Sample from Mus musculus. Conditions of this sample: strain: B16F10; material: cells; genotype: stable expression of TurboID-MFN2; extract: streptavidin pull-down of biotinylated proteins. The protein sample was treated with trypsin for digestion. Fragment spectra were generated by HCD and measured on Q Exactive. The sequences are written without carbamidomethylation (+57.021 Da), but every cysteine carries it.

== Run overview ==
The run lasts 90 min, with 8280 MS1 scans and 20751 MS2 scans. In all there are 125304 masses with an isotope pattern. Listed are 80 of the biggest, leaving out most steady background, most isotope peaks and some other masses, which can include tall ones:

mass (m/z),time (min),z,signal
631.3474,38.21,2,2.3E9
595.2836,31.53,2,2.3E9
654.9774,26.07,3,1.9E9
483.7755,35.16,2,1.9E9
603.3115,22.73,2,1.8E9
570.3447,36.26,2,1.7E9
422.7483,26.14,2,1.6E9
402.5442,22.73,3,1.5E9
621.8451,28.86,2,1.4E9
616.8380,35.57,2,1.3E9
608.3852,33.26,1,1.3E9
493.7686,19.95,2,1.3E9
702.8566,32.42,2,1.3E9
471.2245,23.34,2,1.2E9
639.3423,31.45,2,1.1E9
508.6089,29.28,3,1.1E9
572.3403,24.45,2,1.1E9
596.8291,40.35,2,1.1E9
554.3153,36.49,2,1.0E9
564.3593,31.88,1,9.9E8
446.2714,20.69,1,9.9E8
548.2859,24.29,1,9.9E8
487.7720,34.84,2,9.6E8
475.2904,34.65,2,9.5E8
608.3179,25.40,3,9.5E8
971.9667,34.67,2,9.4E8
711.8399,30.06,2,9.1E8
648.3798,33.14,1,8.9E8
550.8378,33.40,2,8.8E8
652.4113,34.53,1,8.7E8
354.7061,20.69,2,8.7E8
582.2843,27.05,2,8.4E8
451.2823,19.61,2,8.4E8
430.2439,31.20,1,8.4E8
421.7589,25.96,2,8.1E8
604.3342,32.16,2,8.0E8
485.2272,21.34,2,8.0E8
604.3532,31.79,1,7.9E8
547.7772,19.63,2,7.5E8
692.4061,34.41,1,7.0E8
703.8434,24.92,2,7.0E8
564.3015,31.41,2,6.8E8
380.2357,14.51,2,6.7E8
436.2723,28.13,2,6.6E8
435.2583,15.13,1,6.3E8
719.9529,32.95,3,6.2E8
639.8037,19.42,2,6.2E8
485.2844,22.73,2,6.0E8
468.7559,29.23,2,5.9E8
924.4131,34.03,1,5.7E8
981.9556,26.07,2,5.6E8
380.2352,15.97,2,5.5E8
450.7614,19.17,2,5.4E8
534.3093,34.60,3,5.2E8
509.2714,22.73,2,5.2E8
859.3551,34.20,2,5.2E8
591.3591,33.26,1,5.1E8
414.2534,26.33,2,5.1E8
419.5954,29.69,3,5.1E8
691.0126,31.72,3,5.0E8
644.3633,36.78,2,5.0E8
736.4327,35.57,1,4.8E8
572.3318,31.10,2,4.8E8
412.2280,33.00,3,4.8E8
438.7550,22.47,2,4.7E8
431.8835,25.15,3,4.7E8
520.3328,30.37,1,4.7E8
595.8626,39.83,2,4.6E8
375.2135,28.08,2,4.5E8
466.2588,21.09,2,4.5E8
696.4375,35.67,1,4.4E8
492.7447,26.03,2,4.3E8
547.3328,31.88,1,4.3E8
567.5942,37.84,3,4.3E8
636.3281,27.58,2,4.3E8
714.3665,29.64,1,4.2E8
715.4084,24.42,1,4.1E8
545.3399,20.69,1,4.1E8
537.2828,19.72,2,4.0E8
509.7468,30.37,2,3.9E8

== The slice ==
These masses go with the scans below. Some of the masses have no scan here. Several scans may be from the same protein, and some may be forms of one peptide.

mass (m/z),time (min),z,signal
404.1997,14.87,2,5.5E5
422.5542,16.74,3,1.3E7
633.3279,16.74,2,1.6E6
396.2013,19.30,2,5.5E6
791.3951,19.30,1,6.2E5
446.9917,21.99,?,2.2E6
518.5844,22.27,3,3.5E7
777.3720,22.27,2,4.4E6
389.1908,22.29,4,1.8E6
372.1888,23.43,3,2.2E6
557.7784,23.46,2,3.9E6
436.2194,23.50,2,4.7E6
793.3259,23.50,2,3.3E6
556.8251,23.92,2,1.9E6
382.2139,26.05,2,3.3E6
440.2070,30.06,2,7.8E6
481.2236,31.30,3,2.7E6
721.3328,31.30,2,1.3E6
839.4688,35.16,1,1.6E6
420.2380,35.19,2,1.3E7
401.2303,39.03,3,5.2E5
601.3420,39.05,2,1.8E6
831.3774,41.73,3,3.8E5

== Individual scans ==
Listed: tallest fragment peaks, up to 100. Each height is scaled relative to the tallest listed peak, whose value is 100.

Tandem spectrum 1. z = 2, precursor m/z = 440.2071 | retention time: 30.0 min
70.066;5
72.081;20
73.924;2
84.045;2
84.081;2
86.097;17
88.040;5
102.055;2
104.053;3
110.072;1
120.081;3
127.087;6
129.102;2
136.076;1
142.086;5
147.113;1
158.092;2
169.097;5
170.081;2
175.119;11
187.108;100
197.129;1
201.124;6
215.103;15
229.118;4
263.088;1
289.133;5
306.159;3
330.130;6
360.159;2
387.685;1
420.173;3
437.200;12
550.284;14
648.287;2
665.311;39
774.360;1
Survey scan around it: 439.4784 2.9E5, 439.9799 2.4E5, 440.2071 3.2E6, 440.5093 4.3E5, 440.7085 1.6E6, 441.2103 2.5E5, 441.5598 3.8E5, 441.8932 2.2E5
Likeliest peptide: DVDIMMR, 0.99
Assignments: 175.119 -> y1, 306.159 -> y2, 437.200 -> y3, 550.284 -> y4, 665.311 -> y5, 215.103 -> b2, 330.130 -> b3, 158.092 -> y1-NH3, 289.133 -> y2-NH3, 420.173 -> y3-NH3, 648.287 -> y5-NH3, 88.040 -> a1, 187.108 -> a2, 201.124 -> internal DI-CO, 229.118 -> internal DI, 263.088 -> internal MM, 360.159 -> internal DIM, 72.081 -> Imm-V, 86.097 -> Imm-L/I, 104.053 -> Imm-M

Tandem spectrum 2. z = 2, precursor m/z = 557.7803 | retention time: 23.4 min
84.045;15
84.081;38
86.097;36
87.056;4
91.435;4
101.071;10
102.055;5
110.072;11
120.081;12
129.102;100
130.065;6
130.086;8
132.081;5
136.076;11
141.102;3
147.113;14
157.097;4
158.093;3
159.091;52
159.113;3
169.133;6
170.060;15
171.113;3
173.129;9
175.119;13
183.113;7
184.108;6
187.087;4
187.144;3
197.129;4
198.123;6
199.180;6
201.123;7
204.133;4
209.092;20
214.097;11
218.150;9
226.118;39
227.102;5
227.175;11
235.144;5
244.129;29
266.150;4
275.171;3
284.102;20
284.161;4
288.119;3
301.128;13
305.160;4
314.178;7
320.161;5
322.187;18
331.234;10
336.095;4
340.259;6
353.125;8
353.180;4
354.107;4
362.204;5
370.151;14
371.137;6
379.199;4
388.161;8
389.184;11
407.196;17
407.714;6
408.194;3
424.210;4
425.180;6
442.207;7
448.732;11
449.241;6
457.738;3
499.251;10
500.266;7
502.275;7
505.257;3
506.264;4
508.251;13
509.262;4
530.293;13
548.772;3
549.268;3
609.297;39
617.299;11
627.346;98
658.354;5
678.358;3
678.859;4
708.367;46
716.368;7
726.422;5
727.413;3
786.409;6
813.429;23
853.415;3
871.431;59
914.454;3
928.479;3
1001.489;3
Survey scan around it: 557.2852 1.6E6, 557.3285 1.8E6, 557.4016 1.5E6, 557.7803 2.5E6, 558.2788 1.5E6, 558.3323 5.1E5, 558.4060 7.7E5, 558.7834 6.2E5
Likeliest peptide: DKYVTGEFR, 0.99
Assignments: 175.119 -> y1, 322.187 -> y2, 508.251 -> y4, 609.297 -> y5, 708.367 -> y6, 871.431 -> y7, 500.266 -> y8++, 244.129 -> b2, 407.196 -> b3, 506.264 -> b4, 158.093 -> y1-NH3, 305.160 -> y2-NH3, 853.415 -> y7-H2O, 226.118 -> b2-H2O, 227.102 -> b2-NH3, 389.184 -> b3-H2O, 379.199 -> a3, 548.772 -> p-H2O++, 549.268 -> p-NH3++, 288.119 -> internal TGE, 84.045 -> Imm-E-H2O, 84.081 -> Imm-K-NH3, 102.055 -> Imm-E, 120.081 -> Imm-F, 136.076 -> Imm-Y
Likely also present: WNSVPPASAGK/2 at m/z 557.29, with 147.113 -> y1, 204.133 -> y2, 275.171 -> y3, 301.128 -> b2, 362.204 -> y4, 388.161 -> b3, 530.293 -> y6, 627.346 -> y7

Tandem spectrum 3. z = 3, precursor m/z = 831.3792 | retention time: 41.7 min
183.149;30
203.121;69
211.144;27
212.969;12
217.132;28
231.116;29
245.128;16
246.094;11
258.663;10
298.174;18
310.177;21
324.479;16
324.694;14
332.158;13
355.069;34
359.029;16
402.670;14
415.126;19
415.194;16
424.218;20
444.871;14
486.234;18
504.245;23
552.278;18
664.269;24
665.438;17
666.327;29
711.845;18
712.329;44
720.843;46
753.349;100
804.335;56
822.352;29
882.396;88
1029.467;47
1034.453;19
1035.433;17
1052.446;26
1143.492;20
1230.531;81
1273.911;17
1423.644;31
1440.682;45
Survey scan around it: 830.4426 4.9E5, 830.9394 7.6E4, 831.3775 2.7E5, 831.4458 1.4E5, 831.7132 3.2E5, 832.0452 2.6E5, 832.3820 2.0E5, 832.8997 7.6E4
Likeliest peptide: VMPFSTACGTPLSNFESNQNYK, 0.99
Assignments: 310.177 -> y2, 424.218 -> y3, 552.278 -> y4, 666.327 -> y5, 753.349 -> y6, 882.396 -> y7, 1029.467 -> y8, 1143.492 -> y9, 1230.531 -> y10, 1440.682 -> y12, 720.843 -> y12++, 231.116 -> b2, 1052.446 -> b10, 1423.644 -> y12-NH3, 711.845 -> y12-H2O++, 712.329 -> y12-NH3++, 1034.453 -> b10-H2O, 203.121 -> a2, 183.149 -> internal PL-CO, 211.144 -> internal PL, 217.132 -> internal PF-CO, 245.128 -> internal PF, 298.174 -> internal PLS, 332.158 -> internal PFS, 504.245 -> internal PFSTA

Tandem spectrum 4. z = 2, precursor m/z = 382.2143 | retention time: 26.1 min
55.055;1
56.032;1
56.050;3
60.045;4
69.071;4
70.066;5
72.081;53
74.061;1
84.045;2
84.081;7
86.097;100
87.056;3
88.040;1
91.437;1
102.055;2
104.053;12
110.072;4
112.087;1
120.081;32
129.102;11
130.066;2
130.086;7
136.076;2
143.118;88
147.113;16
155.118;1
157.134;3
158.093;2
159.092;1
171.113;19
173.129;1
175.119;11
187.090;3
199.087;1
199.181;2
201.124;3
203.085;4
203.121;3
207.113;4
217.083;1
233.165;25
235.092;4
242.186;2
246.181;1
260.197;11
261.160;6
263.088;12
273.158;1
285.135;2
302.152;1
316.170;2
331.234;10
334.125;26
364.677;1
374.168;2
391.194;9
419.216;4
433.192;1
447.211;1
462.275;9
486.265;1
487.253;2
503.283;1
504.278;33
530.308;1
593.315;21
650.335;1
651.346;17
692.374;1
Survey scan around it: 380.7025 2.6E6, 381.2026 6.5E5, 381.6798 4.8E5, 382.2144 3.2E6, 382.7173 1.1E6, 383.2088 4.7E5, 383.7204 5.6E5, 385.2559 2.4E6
Likeliest peptide: AVMMAIK, 0.99
Assignments: 147.113 -> y1, 260.197 -> y2, 331.234 -> y3, 462.275 -> y4, 593.315 -> y5, 171.113 -> b2, 302.152 -> b3, 433.192 -> b4, 129.102 -> y1-H2O, 130.086 -> y1-NH3, 242.186 -> y2-H2O, 143.118 -> a2, 203.085 -> internal MA, 235.092 -> internal MM-CO, 263.088 -> internal MM, 316.170 -> internal MAI, 334.125 -> internal MMA, 447.211 -> internal MMAI, 72.081 -> Imm-V, 84.081 -> Imm-K-NH3, 86.097 -> Imm-L/I, 104.053 -> Imm-M

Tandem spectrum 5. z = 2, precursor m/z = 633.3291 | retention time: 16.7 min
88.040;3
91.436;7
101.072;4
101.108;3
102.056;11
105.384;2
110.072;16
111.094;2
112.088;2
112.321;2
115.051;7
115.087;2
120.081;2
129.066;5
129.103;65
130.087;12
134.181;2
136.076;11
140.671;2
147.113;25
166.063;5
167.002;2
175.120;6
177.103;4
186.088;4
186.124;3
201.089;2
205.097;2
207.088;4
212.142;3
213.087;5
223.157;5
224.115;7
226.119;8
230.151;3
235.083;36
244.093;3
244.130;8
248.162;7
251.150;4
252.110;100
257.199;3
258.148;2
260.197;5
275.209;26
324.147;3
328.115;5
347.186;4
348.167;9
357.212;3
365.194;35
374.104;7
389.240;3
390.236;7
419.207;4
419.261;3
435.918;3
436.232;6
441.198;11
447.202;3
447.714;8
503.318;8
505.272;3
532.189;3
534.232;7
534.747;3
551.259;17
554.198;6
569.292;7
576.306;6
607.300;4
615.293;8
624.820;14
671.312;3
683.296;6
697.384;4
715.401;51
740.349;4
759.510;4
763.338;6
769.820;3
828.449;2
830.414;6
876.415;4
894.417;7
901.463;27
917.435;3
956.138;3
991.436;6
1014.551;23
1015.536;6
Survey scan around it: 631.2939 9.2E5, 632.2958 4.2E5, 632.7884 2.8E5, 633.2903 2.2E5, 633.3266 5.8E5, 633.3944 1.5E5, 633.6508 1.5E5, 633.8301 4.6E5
Likeliest peptide: NHIADPDIDKK, 0.99
Assignments: 147.113 -> y1, 275.209 -> y2, 390.236 -> y3, 503.318 -> y4, 715.401 -> y6, 901.463 -> y8, 1014.551 -> y9, 576.306 -> y10++, 252.110 -> b2, 365.194 -> b3, 436.232 -> b4, 551.259 -> b5, 763.338 -> b7, 876.415 -> b8, 129.103 -> y1-H2O, 130.087 -> y1-NH3, 257.199 -> y2-H2O, 697.384 -> y6-H2O, 235.083 -> b2-NH3, 347.186 -> b3-H2O, 348.167 -> b3-NH3, 419.207 -> b4-NH3, 534.232 -> b5-NH3, 224.115 -> a2, 624.820 -> p-NH3++, 213.087 -> internal DP, 223.157 -> internal HI-CO, 244.130 -> internal DK, 251.150 -> internal HI, 328.115 -> internal DPD, 357.212 -> internal IDK, 441.198 -> internal DPDI, 569.292 -> internal PDIDK, 88.040 -> Imm-D, 101.108 -> Imm-K, 110.072 -> Imm-H

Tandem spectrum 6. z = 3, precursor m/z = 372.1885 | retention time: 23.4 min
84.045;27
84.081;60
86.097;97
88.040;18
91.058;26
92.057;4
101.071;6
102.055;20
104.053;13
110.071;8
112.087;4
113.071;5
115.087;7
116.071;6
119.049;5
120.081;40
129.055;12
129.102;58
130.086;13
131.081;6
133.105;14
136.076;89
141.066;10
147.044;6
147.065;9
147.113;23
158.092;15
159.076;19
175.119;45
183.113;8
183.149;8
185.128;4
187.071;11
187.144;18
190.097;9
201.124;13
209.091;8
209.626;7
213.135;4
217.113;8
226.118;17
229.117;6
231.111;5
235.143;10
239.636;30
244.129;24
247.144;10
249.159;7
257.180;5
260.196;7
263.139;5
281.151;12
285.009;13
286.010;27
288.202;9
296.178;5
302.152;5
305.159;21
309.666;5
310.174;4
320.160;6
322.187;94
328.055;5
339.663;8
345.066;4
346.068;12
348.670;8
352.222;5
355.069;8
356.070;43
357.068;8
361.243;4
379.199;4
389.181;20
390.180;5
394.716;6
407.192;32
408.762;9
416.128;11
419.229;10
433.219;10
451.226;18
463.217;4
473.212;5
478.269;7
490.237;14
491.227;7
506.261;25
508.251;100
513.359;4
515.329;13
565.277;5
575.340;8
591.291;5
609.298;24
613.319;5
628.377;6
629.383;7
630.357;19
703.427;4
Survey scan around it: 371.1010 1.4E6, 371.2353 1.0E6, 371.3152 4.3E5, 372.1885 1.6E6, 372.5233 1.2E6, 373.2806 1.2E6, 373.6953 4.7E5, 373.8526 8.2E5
Same neutral mass as scan 2, in a different charge state and at about the same time. The peaks in common include that scan's b2, b3, b4, y1, y2, y4 and y5.
Likeliest peptide: DKYVTGEFR, 0.99
Assignments: 175.119 -> y1, 322.187 -> y2, 451.226 -> y3, 226.118 -> y3++, 508.251 -> y4, 609.298 -> y5, 244.129 -> b2, 407.192 -> b3, 506.261 -> b4, 158.092 -> y1-NH3, 305.159 -> y2-NH3, 433.219 -> y3-H2O, 217.113 -> y3-H2O++, 490.237 -> y4-H2O, 491.227 -> y4-NH3, 591.291 -> y5-H2O, 389.181 -> b3-H2O, 88.040 -> a1, 379.199 -> a3, 478.269 -> a4, 84.045 -> Imm-E-H2O, 84.081 -> Imm-K-NH3, 102.055 -> Imm-E, 112.087 -> Imm-R-NH3, 120.081 -> Imm-F, 136.076 -> Imm-Y

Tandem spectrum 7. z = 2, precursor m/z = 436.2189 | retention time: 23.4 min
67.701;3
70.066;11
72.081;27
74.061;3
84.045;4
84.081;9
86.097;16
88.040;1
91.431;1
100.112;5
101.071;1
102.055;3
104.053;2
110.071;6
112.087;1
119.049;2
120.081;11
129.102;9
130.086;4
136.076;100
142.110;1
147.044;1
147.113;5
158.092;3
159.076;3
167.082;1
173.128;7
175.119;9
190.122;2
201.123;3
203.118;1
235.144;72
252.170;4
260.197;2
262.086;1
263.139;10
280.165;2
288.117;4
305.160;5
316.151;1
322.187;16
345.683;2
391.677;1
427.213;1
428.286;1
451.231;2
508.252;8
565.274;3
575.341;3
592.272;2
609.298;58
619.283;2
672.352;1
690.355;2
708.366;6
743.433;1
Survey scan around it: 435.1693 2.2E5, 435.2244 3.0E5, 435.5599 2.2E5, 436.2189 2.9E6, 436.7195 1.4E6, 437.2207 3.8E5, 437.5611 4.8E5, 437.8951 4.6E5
Against scan 6, this peptide measures about 243.12 Da lighter. The peaks in common include scan 6's y1, y2, y3, y4 and y5. Shifted by that mass: that scan's b4 to 263.139 (b2 here).
Likeliest peptide: YVTGEFR, 0.99
Assignments: 175.119 -> y1, 322.187 -> y2, 451.231 -> y3, 508.252 -> y4, 609.298 -> y5, 708.366 -> y6, 263.139 -> b2, 158.092 -> y1-NH3, 305.160 -> y2-NH3, 592.272 -> y5-NH3, 690.355 -> y6-H2O, 345.683 -> y6-H2O++, 235.144 -> a2, 427.213 -> p-H2O++, 159.076 -> internal TG, 173.128 -> internal VT-CO, 201.123 -> internal VT, 288.117 -> internal TGE, 72.081 -> Imm-V, 74.061 -> Imm-T, 84.045 -> Imm-E-H2O, 102.055 -> Imm-E, 112.087 -> Imm-R-NH3, 120.081 -> Imm-F, 136.076 -> Imm-Y

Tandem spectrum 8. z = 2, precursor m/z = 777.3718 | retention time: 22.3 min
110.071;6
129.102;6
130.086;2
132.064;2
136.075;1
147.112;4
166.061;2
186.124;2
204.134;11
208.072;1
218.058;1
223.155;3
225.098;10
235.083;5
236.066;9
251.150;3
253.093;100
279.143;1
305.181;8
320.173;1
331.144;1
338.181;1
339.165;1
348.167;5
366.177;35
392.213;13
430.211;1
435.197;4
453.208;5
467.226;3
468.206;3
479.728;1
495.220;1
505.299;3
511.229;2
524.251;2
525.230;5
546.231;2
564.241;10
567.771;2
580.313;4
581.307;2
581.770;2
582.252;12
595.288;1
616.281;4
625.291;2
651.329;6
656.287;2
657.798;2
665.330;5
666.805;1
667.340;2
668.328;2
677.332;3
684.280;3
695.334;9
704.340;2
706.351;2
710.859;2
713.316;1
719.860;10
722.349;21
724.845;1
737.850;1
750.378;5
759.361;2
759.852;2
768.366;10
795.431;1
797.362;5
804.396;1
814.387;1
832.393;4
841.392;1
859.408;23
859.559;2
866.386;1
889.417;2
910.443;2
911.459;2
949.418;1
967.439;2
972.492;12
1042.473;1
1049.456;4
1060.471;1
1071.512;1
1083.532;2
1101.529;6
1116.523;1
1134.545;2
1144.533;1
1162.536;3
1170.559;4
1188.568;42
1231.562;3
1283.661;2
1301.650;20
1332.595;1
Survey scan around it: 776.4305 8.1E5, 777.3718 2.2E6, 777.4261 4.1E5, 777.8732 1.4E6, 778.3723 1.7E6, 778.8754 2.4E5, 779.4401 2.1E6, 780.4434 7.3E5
Likeliest peptide: DHISEIHGCISTGK, 0.99
Assignments: 147.112 -> y1, 204.134 -> y2, 305.181 -> y3, 392.213 -> y4, 505.299 -> y5, 665.330 -> y6, 722.349 -> y7, 859.408 -> y8, 430.211 -> y8++, 972.492 -> y9, 1101.529 -> y10, 1188.568 -> y11, 1301.650 -> y12, 651.329 -> y12++, 719.860 -> y13++, 253.093 -> b2, 366.177 -> b3, 453.208 -> b4, 582.252 -> b5, 695.334 -> b6, 832.393 -> b7, 889.417 -> b8, 1049.456 -> b9, 525.230 -> b9++, 1162.536 -> b10, 581.770 -> b10++, 625.291 -> b11++, 129.102 -> y1-H2O, 130.086 -> y1-NH3, 186.124 -> y2-H2O, 704.340 -> y7-H2O, 841.392 -> y8-H2O, 1083.532 -> y10-H2O, 1170.559 -> y11-H2O, 710.859 -> y13-H2O++, 235.083 -> b2-H2O, 348.167 -> b3-H2O, 435.197 -> b4-H2O, 564.241 -> b5-H2O, 677.332 -> b6-H2O, 814.387 -> b7-H2O, 1231.562 -> b11-H2O, 616.281 -> b11-H2O++, 1332.595 -> b12-H2O, 666.805 -> b12-H2O++, 225.098 -> a2, 338.181 -> a3, 667.340 -> a6, 804.396 -> a7, 768.366 -> p-H2O++, 218.058 -> internal GC, 223.155 -> internal HI-CO, 251.150 -> internal HI, 331.144 -> internal GCI, 467.226 -> internal HISE, 468.206 -> internal IHGC, 110.071 -> Imm-H

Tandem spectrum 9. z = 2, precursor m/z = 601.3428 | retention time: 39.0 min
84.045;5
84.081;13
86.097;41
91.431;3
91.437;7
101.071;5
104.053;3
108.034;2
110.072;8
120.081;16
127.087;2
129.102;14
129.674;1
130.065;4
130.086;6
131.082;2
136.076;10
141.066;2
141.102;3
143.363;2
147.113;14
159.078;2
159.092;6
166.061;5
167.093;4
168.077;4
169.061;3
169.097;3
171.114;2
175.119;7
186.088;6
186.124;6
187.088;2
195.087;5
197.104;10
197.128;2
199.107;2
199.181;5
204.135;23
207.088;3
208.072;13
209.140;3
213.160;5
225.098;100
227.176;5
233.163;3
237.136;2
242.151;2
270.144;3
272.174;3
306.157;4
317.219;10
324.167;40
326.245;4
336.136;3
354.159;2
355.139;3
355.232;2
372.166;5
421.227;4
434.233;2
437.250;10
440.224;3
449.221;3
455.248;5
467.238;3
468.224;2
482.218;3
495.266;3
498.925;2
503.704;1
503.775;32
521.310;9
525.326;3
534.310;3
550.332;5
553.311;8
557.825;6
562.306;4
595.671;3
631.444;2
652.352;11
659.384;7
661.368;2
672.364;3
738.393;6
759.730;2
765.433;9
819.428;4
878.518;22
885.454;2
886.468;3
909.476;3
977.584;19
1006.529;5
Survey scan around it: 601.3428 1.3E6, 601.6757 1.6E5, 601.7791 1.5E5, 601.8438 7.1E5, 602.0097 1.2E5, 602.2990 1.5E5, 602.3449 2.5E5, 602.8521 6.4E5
Likeliest peptide: SHVLLMGFIGK, 0.99
Assignments: 147.113 -> y1, 204.135 -> y2, 317.219 -> y3, 521.310 -> y5, 652.352 -> y6, 765.433 -> y7, 878.518 -> y8, 977.584 -> y9, 557.825 -> y10++, 225.098 -> b2, 324.167 -> b3, 437.250 -> b4, 550.332 -> b5, 738.393 -> b7, 129.102 -> y1-H2O, 130.086 -> y1-NH3, 186.124 -> y2-H2O, 207.088 -> b2-H2O, 306.157 -> b3-H2O, 434.233 -> b8-H2O++, 197.104 -> a2, 171.114 -> internal IG, 199.181 -> internal LL-CO, 209.140 -> internal HV-CO, 213.160 -> internal VL, 227.176 -> internal LL, 237.136 -> internal HV, 326.245 -> internal VLL, 336.136 -> internal MGF, 449.221 -> internal LMGF, 84.081 -> Imm-K-NH3, 86.097 -> Imm-L/I, 104.053 -> Imm-M, 110.072 -> Imm-H, 120.081 -> Imm-F

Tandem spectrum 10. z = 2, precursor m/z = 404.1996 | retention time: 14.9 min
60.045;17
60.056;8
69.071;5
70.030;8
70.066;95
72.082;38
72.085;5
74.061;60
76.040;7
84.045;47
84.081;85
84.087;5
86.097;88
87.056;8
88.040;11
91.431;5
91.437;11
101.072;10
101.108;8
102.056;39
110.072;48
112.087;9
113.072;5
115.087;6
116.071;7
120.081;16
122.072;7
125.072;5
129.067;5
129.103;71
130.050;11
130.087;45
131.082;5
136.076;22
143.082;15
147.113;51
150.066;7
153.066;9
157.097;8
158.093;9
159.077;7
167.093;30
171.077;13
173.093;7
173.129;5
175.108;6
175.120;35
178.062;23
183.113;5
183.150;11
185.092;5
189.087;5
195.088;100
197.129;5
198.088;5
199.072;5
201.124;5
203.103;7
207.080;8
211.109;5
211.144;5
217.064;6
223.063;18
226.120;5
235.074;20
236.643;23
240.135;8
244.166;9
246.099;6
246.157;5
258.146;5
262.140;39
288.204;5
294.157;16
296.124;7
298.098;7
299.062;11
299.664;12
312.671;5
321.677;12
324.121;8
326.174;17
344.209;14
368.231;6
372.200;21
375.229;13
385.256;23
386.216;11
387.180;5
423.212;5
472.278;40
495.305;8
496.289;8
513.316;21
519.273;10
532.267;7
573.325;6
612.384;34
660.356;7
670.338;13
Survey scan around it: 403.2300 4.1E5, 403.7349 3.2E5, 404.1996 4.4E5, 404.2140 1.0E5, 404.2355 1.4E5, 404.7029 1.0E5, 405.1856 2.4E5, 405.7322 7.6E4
Likeliest peptide: M(+15.99)STPIDK, 0.99
Assignments: 147.113 -> y1, 262.140 -> y2, 375.229 -> y3, 472.278 -> y4, 236.643 -> y4++, 573.325 -> y5, 660.356 -> y6, 235.074 -> b2, 129.103 -> y1-H2O, 130.087 -> y1-NH3, 321.677 -> y6-H2O++, 171.077 -> b2-CH4SO, 217.064 -> b2-H2O, 207.080 -> a2, 372.200 -> p-CH4SO++, 326.174 -> internal PID, 60.045 -> Imm-S, 70.066 -> Imm-P, 74.061 -> Imm-T, 84.081 -> Imm-K-NH3, 86.097 -> Imm-L/I, 88.040 -> Imm-D, 101.108 -> Imm-K
Likely also present: GHVQPIR/2 at m/z 403.73, with 175.120 -> y1, 195.088 -> b2, 288.204 -> y2, 294.157 -> b3, 385.256 -> y3, 513.316 -> y4, 612.384 -> y5

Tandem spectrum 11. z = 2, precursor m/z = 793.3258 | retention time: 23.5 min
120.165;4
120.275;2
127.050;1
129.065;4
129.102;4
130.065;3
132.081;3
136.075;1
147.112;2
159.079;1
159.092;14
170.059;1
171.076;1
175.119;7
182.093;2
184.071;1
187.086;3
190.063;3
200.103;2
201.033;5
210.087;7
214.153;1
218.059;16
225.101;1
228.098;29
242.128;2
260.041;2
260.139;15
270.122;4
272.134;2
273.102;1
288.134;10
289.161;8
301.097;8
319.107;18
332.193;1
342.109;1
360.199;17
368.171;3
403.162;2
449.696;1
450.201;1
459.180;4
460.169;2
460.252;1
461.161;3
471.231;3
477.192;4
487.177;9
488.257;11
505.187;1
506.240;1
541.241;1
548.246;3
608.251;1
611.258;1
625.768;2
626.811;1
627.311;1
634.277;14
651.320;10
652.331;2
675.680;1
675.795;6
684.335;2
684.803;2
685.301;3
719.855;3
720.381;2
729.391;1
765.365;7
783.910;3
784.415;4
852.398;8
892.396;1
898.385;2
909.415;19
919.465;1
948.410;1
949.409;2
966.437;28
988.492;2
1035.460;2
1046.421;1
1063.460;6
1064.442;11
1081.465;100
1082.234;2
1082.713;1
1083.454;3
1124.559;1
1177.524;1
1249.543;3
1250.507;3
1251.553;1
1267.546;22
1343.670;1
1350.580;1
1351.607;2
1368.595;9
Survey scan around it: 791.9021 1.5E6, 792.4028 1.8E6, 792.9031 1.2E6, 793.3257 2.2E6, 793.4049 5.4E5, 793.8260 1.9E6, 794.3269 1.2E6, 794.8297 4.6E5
Likeliest peptide: GCTWN(+0.98)GGSNYQANR, 0.99
Assignments: 175.119 -> y1, 289.161 -> y2, 360.199 -> y3, 488.257 -> y4, 651.320 -> y5, 765.365 -> y6, 852.398 -> y7, 909.415 -> y8, 966.437 -> y9, 1081.465 -> y10, 541.241 -> y10++, 1267.546 -> y11, 634.277 -> y11++, 1368.595 -> y12, 684.803 -> y12++, 218.059 -> b2, 319.107 -> b3, 505.187 -> b4, 272.134 -> y2-NH3, 471.231 -> y4-NH3, 892.396 -> y8-NH3, 949.409 -> y9-NH3, 1063.460 -> y10-H2O, 1064.442 -> y10-NH3, 1249.543 -> y11-H2O, 1250.507 -> y11-NH3, 625.768 -> y11-NH3++, 1350.580 -> y12-H2O, 675.795 -> y12-H2O++, 301.097 -> b3-H2O, 487.177 -> b4-H2O, 190.063 -> a2, 477.192 -> a4, 200.103 -> internal QA, 260.139 -> internal TW-CO, 270.122 -> internal TW-H2O, 288.134 -> internal TW, 403.162 -> internal TWN(+0.98), 136.075 -> Imm-Y, 159.092 -> Imm-W

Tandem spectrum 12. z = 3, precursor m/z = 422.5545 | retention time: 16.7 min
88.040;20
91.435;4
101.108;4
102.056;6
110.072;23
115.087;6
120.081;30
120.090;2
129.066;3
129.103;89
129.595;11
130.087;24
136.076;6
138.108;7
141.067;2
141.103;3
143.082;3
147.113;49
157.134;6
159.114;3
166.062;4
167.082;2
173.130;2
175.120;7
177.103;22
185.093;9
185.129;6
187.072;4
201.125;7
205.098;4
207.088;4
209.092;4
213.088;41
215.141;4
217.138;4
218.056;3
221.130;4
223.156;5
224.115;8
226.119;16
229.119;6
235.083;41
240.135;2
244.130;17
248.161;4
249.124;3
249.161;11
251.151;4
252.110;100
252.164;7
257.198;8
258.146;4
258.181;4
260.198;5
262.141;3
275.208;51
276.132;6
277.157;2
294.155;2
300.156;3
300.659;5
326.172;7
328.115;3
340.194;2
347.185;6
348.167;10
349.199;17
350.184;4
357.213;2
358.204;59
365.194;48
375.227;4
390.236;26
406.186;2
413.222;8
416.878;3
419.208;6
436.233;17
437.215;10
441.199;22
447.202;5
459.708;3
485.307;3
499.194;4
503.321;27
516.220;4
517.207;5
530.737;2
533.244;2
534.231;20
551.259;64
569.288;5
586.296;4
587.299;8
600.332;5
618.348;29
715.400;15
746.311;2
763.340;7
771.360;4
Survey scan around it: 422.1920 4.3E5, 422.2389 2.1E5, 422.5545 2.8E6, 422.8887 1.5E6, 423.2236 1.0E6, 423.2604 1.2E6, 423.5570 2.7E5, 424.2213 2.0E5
Same neutral mass as scan 5, in a different charge state and at about the same time. Recurring here: that scan's b4, b5, b7, y1, y2, y3, y4 and y6.
Likeliest peptide: NHIADPDIDKK, 0.99
Assignments: 147.113 -> y1, 275.208 -> y2, 138.108 -> y2++, 390.236 -> y3, 503.321 -> y4, 252.164 -> y4++, 618.348 -> y5, 715.400 -> y6, 358.204 -> y6++, 252.110 -> b2, 365.194 -> b3, 436.233 -> b4, 551.259 -> b5, 276.132 -> b5++, 763.340 -> b7, 129.103 -> y1-H2O, 130.087 -> y1-NH3, 257.198 -> y2-H2O, 258.181 -> y2-NH3, 129.595 -> y2-NH3++, 485.307 -> y4-H2O, 600.332 -> y5-H2O, 349.199 -> y6-H2O++, 235.083 -> b2-NH3, 347.185 -> b3-H2O, 348.167 -> b3-NH3, 419.208 -> b4-NH3, 533.244 -> b5-H2O, 534.231 -> b5-NH3, 746.311 -> b7-NH3, 224.115 -> a2, 416.878 -> p-NH3+++, 157.134 -> internal IA-CO, 185.093 -> internal DP-CO, 185.129 -> internal IA, 187.072 -> internal AD, 201.125 -> internal DI-CO, 213.088 -> internal DP, 223.156 -> internal HI-CO, 229.119 -> internal DI, 244.130 -> internal DK, 251.151 -> internal HI, 300.156 -> internal IAD, 326.172 -> internal PDI, 328.115 -> internal DPD, 357.213 -> internal IDK, 437.215 -> internal HIAD, 441.199 -> internal DPDI, 88.040 -> Imm-D, 101.108 -> Imm-K, 110.072 -> Imm-H

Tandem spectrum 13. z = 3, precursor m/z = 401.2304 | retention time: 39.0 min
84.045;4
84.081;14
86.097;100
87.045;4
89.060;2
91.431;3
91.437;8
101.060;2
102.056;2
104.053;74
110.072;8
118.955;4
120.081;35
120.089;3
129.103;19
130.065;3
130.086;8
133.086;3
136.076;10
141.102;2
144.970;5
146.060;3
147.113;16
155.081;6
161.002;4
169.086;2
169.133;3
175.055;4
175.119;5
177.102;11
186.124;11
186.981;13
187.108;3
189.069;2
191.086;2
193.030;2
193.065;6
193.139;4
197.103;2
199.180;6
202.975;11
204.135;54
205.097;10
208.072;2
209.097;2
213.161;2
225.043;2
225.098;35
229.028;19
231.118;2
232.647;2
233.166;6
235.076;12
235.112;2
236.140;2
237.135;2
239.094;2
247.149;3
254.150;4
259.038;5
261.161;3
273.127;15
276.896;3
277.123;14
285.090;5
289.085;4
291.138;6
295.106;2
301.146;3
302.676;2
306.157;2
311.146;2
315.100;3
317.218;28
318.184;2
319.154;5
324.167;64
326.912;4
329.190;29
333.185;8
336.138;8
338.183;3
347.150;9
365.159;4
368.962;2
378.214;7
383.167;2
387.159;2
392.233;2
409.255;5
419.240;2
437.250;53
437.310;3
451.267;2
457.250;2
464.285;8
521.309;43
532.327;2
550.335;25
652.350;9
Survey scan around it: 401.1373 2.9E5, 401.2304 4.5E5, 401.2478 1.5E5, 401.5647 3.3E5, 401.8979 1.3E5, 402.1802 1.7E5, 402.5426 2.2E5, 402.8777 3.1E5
Same neutral mass as scan 9, in a different charge state and at about the same time. The peaks in common include that scan's b3, b4, b5, y1, y2, y3, y5 and y6.
Likeliest peptide: SHVLLMGFIGK, 0.99
Assignments: 147.113 -> y1, 204.135 -> y2, 317.218 -> y3, 464.285 -> y4, 232.647 -> y4++, 521.309 -> y5, 261.161 -> y5++, 652.350 -> y6, 225.098 -> b2, 324.167 -> b3, 437.250 -> b4, 550.335 -> b5, 129.103 -> y1-H2O, 130.086 -> y1-NH3, 186.124 -> y2-H2O, 187.108 -> y2-NH3, 306.157 -> b3-H2O, 419.240 -> b4-H2O, 532.327 -> b5-H2O, 197.103 -> a2, 409.255 -> a4, 177.102 -> internal GF-CO, 189.069 -> internal MG, 205.097 -> internal GF, 213.161 -> internal VL, 237.135 -> internal HV, 318.184 -> internal GFI, 336.138 -> internal MGF, 84.081 -> Imm-K-NH3, 86.097 -> Imm-L/I, 104.053 -> Imm-M, 110.072 -> Imm-H, 120.081 -> Imm-F

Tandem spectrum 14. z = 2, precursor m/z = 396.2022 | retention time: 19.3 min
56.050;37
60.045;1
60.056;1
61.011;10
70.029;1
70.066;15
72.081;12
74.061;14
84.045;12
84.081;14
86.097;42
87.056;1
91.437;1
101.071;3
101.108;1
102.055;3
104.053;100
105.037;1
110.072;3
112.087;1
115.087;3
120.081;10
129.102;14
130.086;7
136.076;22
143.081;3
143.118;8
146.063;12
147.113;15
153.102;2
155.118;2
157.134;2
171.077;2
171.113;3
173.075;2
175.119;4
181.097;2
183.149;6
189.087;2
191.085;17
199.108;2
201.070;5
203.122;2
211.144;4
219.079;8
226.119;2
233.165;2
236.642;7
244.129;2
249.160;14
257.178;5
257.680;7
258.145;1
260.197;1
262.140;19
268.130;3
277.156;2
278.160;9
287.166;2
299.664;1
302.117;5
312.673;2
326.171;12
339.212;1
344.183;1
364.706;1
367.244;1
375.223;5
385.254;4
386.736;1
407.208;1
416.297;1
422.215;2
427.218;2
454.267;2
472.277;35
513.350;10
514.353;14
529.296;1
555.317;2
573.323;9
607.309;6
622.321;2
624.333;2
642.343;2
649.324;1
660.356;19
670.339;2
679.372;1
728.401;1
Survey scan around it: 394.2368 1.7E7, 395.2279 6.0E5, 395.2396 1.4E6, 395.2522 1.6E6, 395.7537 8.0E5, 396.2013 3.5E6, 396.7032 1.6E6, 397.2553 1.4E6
Relative to scan 10, this peptide measures about 15.99 Da lighter. Recurring here: that scan's y1, y2, y3, y4, y4++, y5 and y6. Moved by the same mass: scan 10's b2 to 219.079.
Likeliest peptide: MSTPIDK, 0.99
Assignments: 147.113 -> y1, 262.140 -> y2, 375.223 -> y3, 472.277 -> y4, 236.642 -> y4++, 573.323 -> y5, 287.166 -> y5++, 660.356 -> y6, 219.079 -> b2, 129.102 -> y1-H2O, 130.086 -> y1-NH3, 244.129 -> y2-H2O, 454.267 -> y4-H2O, 555.317 -> y5-H2O, 278.160 -> y5-H2O++, 642.343 -> y6-H2O, 201.070 -> b2-H2O, 302.117 -> b3-H2O, 191.085 -> a2, 171.077 -> internal ST-H2O, 171.113 -> internal TP-CO, 181.097 -> internal TP-H2O, 183.149 -> internal PI-CO, 189.087 -> internal ST, 199.108 -> internal TP, 211.144 -> internal PI, 326.171 -> internal PID, 427.218 -> internal TPID, 60.045 -> Imm-S, 70.066 -> Imm-P, 74.061 -> Imm-T, 84.081 -> Imm-K-NH3, 86.097 -> Imm-L/I, 101.108 -> Imm-K, 104.053 -> Imm-M

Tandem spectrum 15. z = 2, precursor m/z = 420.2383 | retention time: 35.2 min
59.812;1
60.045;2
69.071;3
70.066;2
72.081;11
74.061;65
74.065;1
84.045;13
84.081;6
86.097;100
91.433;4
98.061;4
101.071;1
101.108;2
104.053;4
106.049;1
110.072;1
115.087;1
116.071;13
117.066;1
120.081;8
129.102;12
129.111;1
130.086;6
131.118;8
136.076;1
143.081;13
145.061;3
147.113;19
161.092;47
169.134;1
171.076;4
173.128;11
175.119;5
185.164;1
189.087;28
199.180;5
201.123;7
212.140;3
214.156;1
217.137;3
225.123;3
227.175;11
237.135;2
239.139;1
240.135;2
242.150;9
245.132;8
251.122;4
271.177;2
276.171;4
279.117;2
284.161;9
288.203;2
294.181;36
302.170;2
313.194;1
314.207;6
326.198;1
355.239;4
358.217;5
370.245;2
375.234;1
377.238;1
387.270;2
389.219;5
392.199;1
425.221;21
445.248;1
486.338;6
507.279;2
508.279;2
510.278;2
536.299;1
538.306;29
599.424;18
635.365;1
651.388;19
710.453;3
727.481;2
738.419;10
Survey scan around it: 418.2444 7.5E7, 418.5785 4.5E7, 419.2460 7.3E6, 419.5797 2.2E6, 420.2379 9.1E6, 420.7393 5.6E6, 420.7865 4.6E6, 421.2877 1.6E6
Likeliest peptide: TSILMFK, 0.99
Assignments: 147.113 -> y1, 294.181 -> y2, 425.221 -> y3, 538.306 -> y4, 651.388 -> y5, 326.198 -> y5++, 738.419 -> y6, 189.087 -> b2, 302.170 -> b3, 129.102 -> y1-H2O, 130.086 -> y1-NH3, 276.171 -> y2-H2O, 171.076 -> b2-H2O, 284.161 -> b3-H2O, 74.061 -> a1, 161.092 -> a2, 173.128 -> internal SI-CO, 199.180 -> internal IL-CO, 201.123 -> internal SI, 217.137 -> internal LM-CO, 227.175 -> internal IL, 245.132 -> internal LM, 251.122 -> internal MF-CO, 279.117 -> internal MF, 314.207 -> internal SIL, 358.217 -> internal ILM, 392.199 -> internal LMF, 445.248 -> internal SILM, 60.045 -> Imm-S, 84.081 -> Imm-K-NH3, 86.097 -> Imm-L/I, 101.108 -> Imm-K, 104.053 -> Imm-M, 120.081 -> Imm-F

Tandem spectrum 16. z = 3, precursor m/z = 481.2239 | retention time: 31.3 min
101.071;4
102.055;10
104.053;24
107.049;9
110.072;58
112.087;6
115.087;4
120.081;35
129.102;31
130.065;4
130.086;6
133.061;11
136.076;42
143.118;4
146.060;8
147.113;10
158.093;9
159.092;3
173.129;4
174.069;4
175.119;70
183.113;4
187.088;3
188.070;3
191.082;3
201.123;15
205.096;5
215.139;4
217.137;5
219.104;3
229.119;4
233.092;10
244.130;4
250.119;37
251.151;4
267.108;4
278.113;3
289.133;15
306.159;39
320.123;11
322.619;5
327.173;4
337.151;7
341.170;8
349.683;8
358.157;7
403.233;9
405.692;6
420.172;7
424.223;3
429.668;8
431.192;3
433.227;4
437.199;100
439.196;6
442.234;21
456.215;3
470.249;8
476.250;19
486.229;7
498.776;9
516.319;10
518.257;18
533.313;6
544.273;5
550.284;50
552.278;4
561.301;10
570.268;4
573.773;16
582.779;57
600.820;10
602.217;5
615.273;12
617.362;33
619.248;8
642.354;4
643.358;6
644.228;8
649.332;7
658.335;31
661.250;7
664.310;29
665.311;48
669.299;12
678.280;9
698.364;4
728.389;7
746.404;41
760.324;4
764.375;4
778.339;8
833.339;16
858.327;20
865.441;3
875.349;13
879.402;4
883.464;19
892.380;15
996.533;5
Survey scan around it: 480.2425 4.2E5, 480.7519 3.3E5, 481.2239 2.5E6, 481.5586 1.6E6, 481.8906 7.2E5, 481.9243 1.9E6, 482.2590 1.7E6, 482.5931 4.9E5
Against scan 1, this peptide measures about 562.25 Da heavier. Shared peaks include scan 1's y1, y2, y3, y4 and y5. Moved by the same mass: that scan's b3 to 892.380 (b7 here).
Likeliest peptide: NYERDVDIMMR, 0.99
Assignments: 175.119 -> y1, 306.159 -> y2, 437.199 -> y3, 219.104 -> y3++, 550.284 -> y4, 665.311 -> y5, 764.375 -> y6, 879.402 -> y7, 518.257 -> y8++, 582.779 -> y9++, 664.310 -> y10++, 278.113 -> b2, 678.280 -> b5, 892.380 -> b7, 158.093 -> y1-NH3, 289.133 -> y2-NH3, 420.172 -> y3-NH3, 573.773 -> y9-H2O++, 760.324 -> b6-NH3, 875.349 -> b7-NH3, 250.119 -> a2, 201.123 -> internal DI-CO, 229.119 -> internal DI, 486.229 -> internal RDVD, 102.055 -> Imm-E, 104.053 -> Imm-M, 112.087 -> Imm-R-NH3, 136.076 -> Imm-Y

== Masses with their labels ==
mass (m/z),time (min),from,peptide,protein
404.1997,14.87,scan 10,M(+15.99)STPIDK,Riok1
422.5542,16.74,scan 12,NHIADPDIDKK,Riok1
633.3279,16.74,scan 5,NHIADPDIDKK,Riok1
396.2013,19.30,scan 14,MSTPIDK,Riok1
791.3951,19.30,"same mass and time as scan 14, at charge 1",MSTPIDK,Riok1
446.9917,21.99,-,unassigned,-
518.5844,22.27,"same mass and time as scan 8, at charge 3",DHISEIHGCISTGK,Riok1
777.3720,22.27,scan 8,DHISEIHGCISTGK,Riok1
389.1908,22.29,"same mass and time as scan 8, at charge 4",DHISEIHGCISTGK,Riok1
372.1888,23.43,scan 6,DKYVTGEFR,Riok1
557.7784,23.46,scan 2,DKYVTGEFR,Riok1
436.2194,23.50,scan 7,YVTGEFR,Riok1
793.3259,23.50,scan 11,GCTWN(+0.98)GGSNYQANR,Riok1
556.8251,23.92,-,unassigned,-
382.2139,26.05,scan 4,AVMMAIK,Iars1
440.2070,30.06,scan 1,DVDIMMR,Riok1
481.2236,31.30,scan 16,NYERDVDIMMR,Riok1
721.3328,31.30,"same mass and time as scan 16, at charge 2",NYERDVDIMMR,Riok1
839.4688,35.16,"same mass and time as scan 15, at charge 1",TSILMFK,Riok1
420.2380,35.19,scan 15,TSILMFK,Riok1
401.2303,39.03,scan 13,SHVLLMGFIGK,Riok1
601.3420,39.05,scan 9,SHVLLMGFIGK,Riok1
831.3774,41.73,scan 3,VMPFSTACGTPLSNFESNQNYK,Iars1

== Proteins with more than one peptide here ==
- Scans 1, 2, 5, 6, 7, 8, 9, 10, 11, 12, 13, 14, 15 and 16: 10 peptides of Serine/threonine-protein kinase RIO1 (Riok1, Q922Q2). These scans cover residues 81-94, 104-110, 176-189, 211-217, 220-228, 271-281, 438-448 and 521-531 of its 567 residues.
- Scans 3 and 4: 2 peptides of Isoleucine--tRNA ligase, cytoplasmic (Iars1, Q8BU30). These scans cover residues 178-199 and 911-917 of its 1262 residues.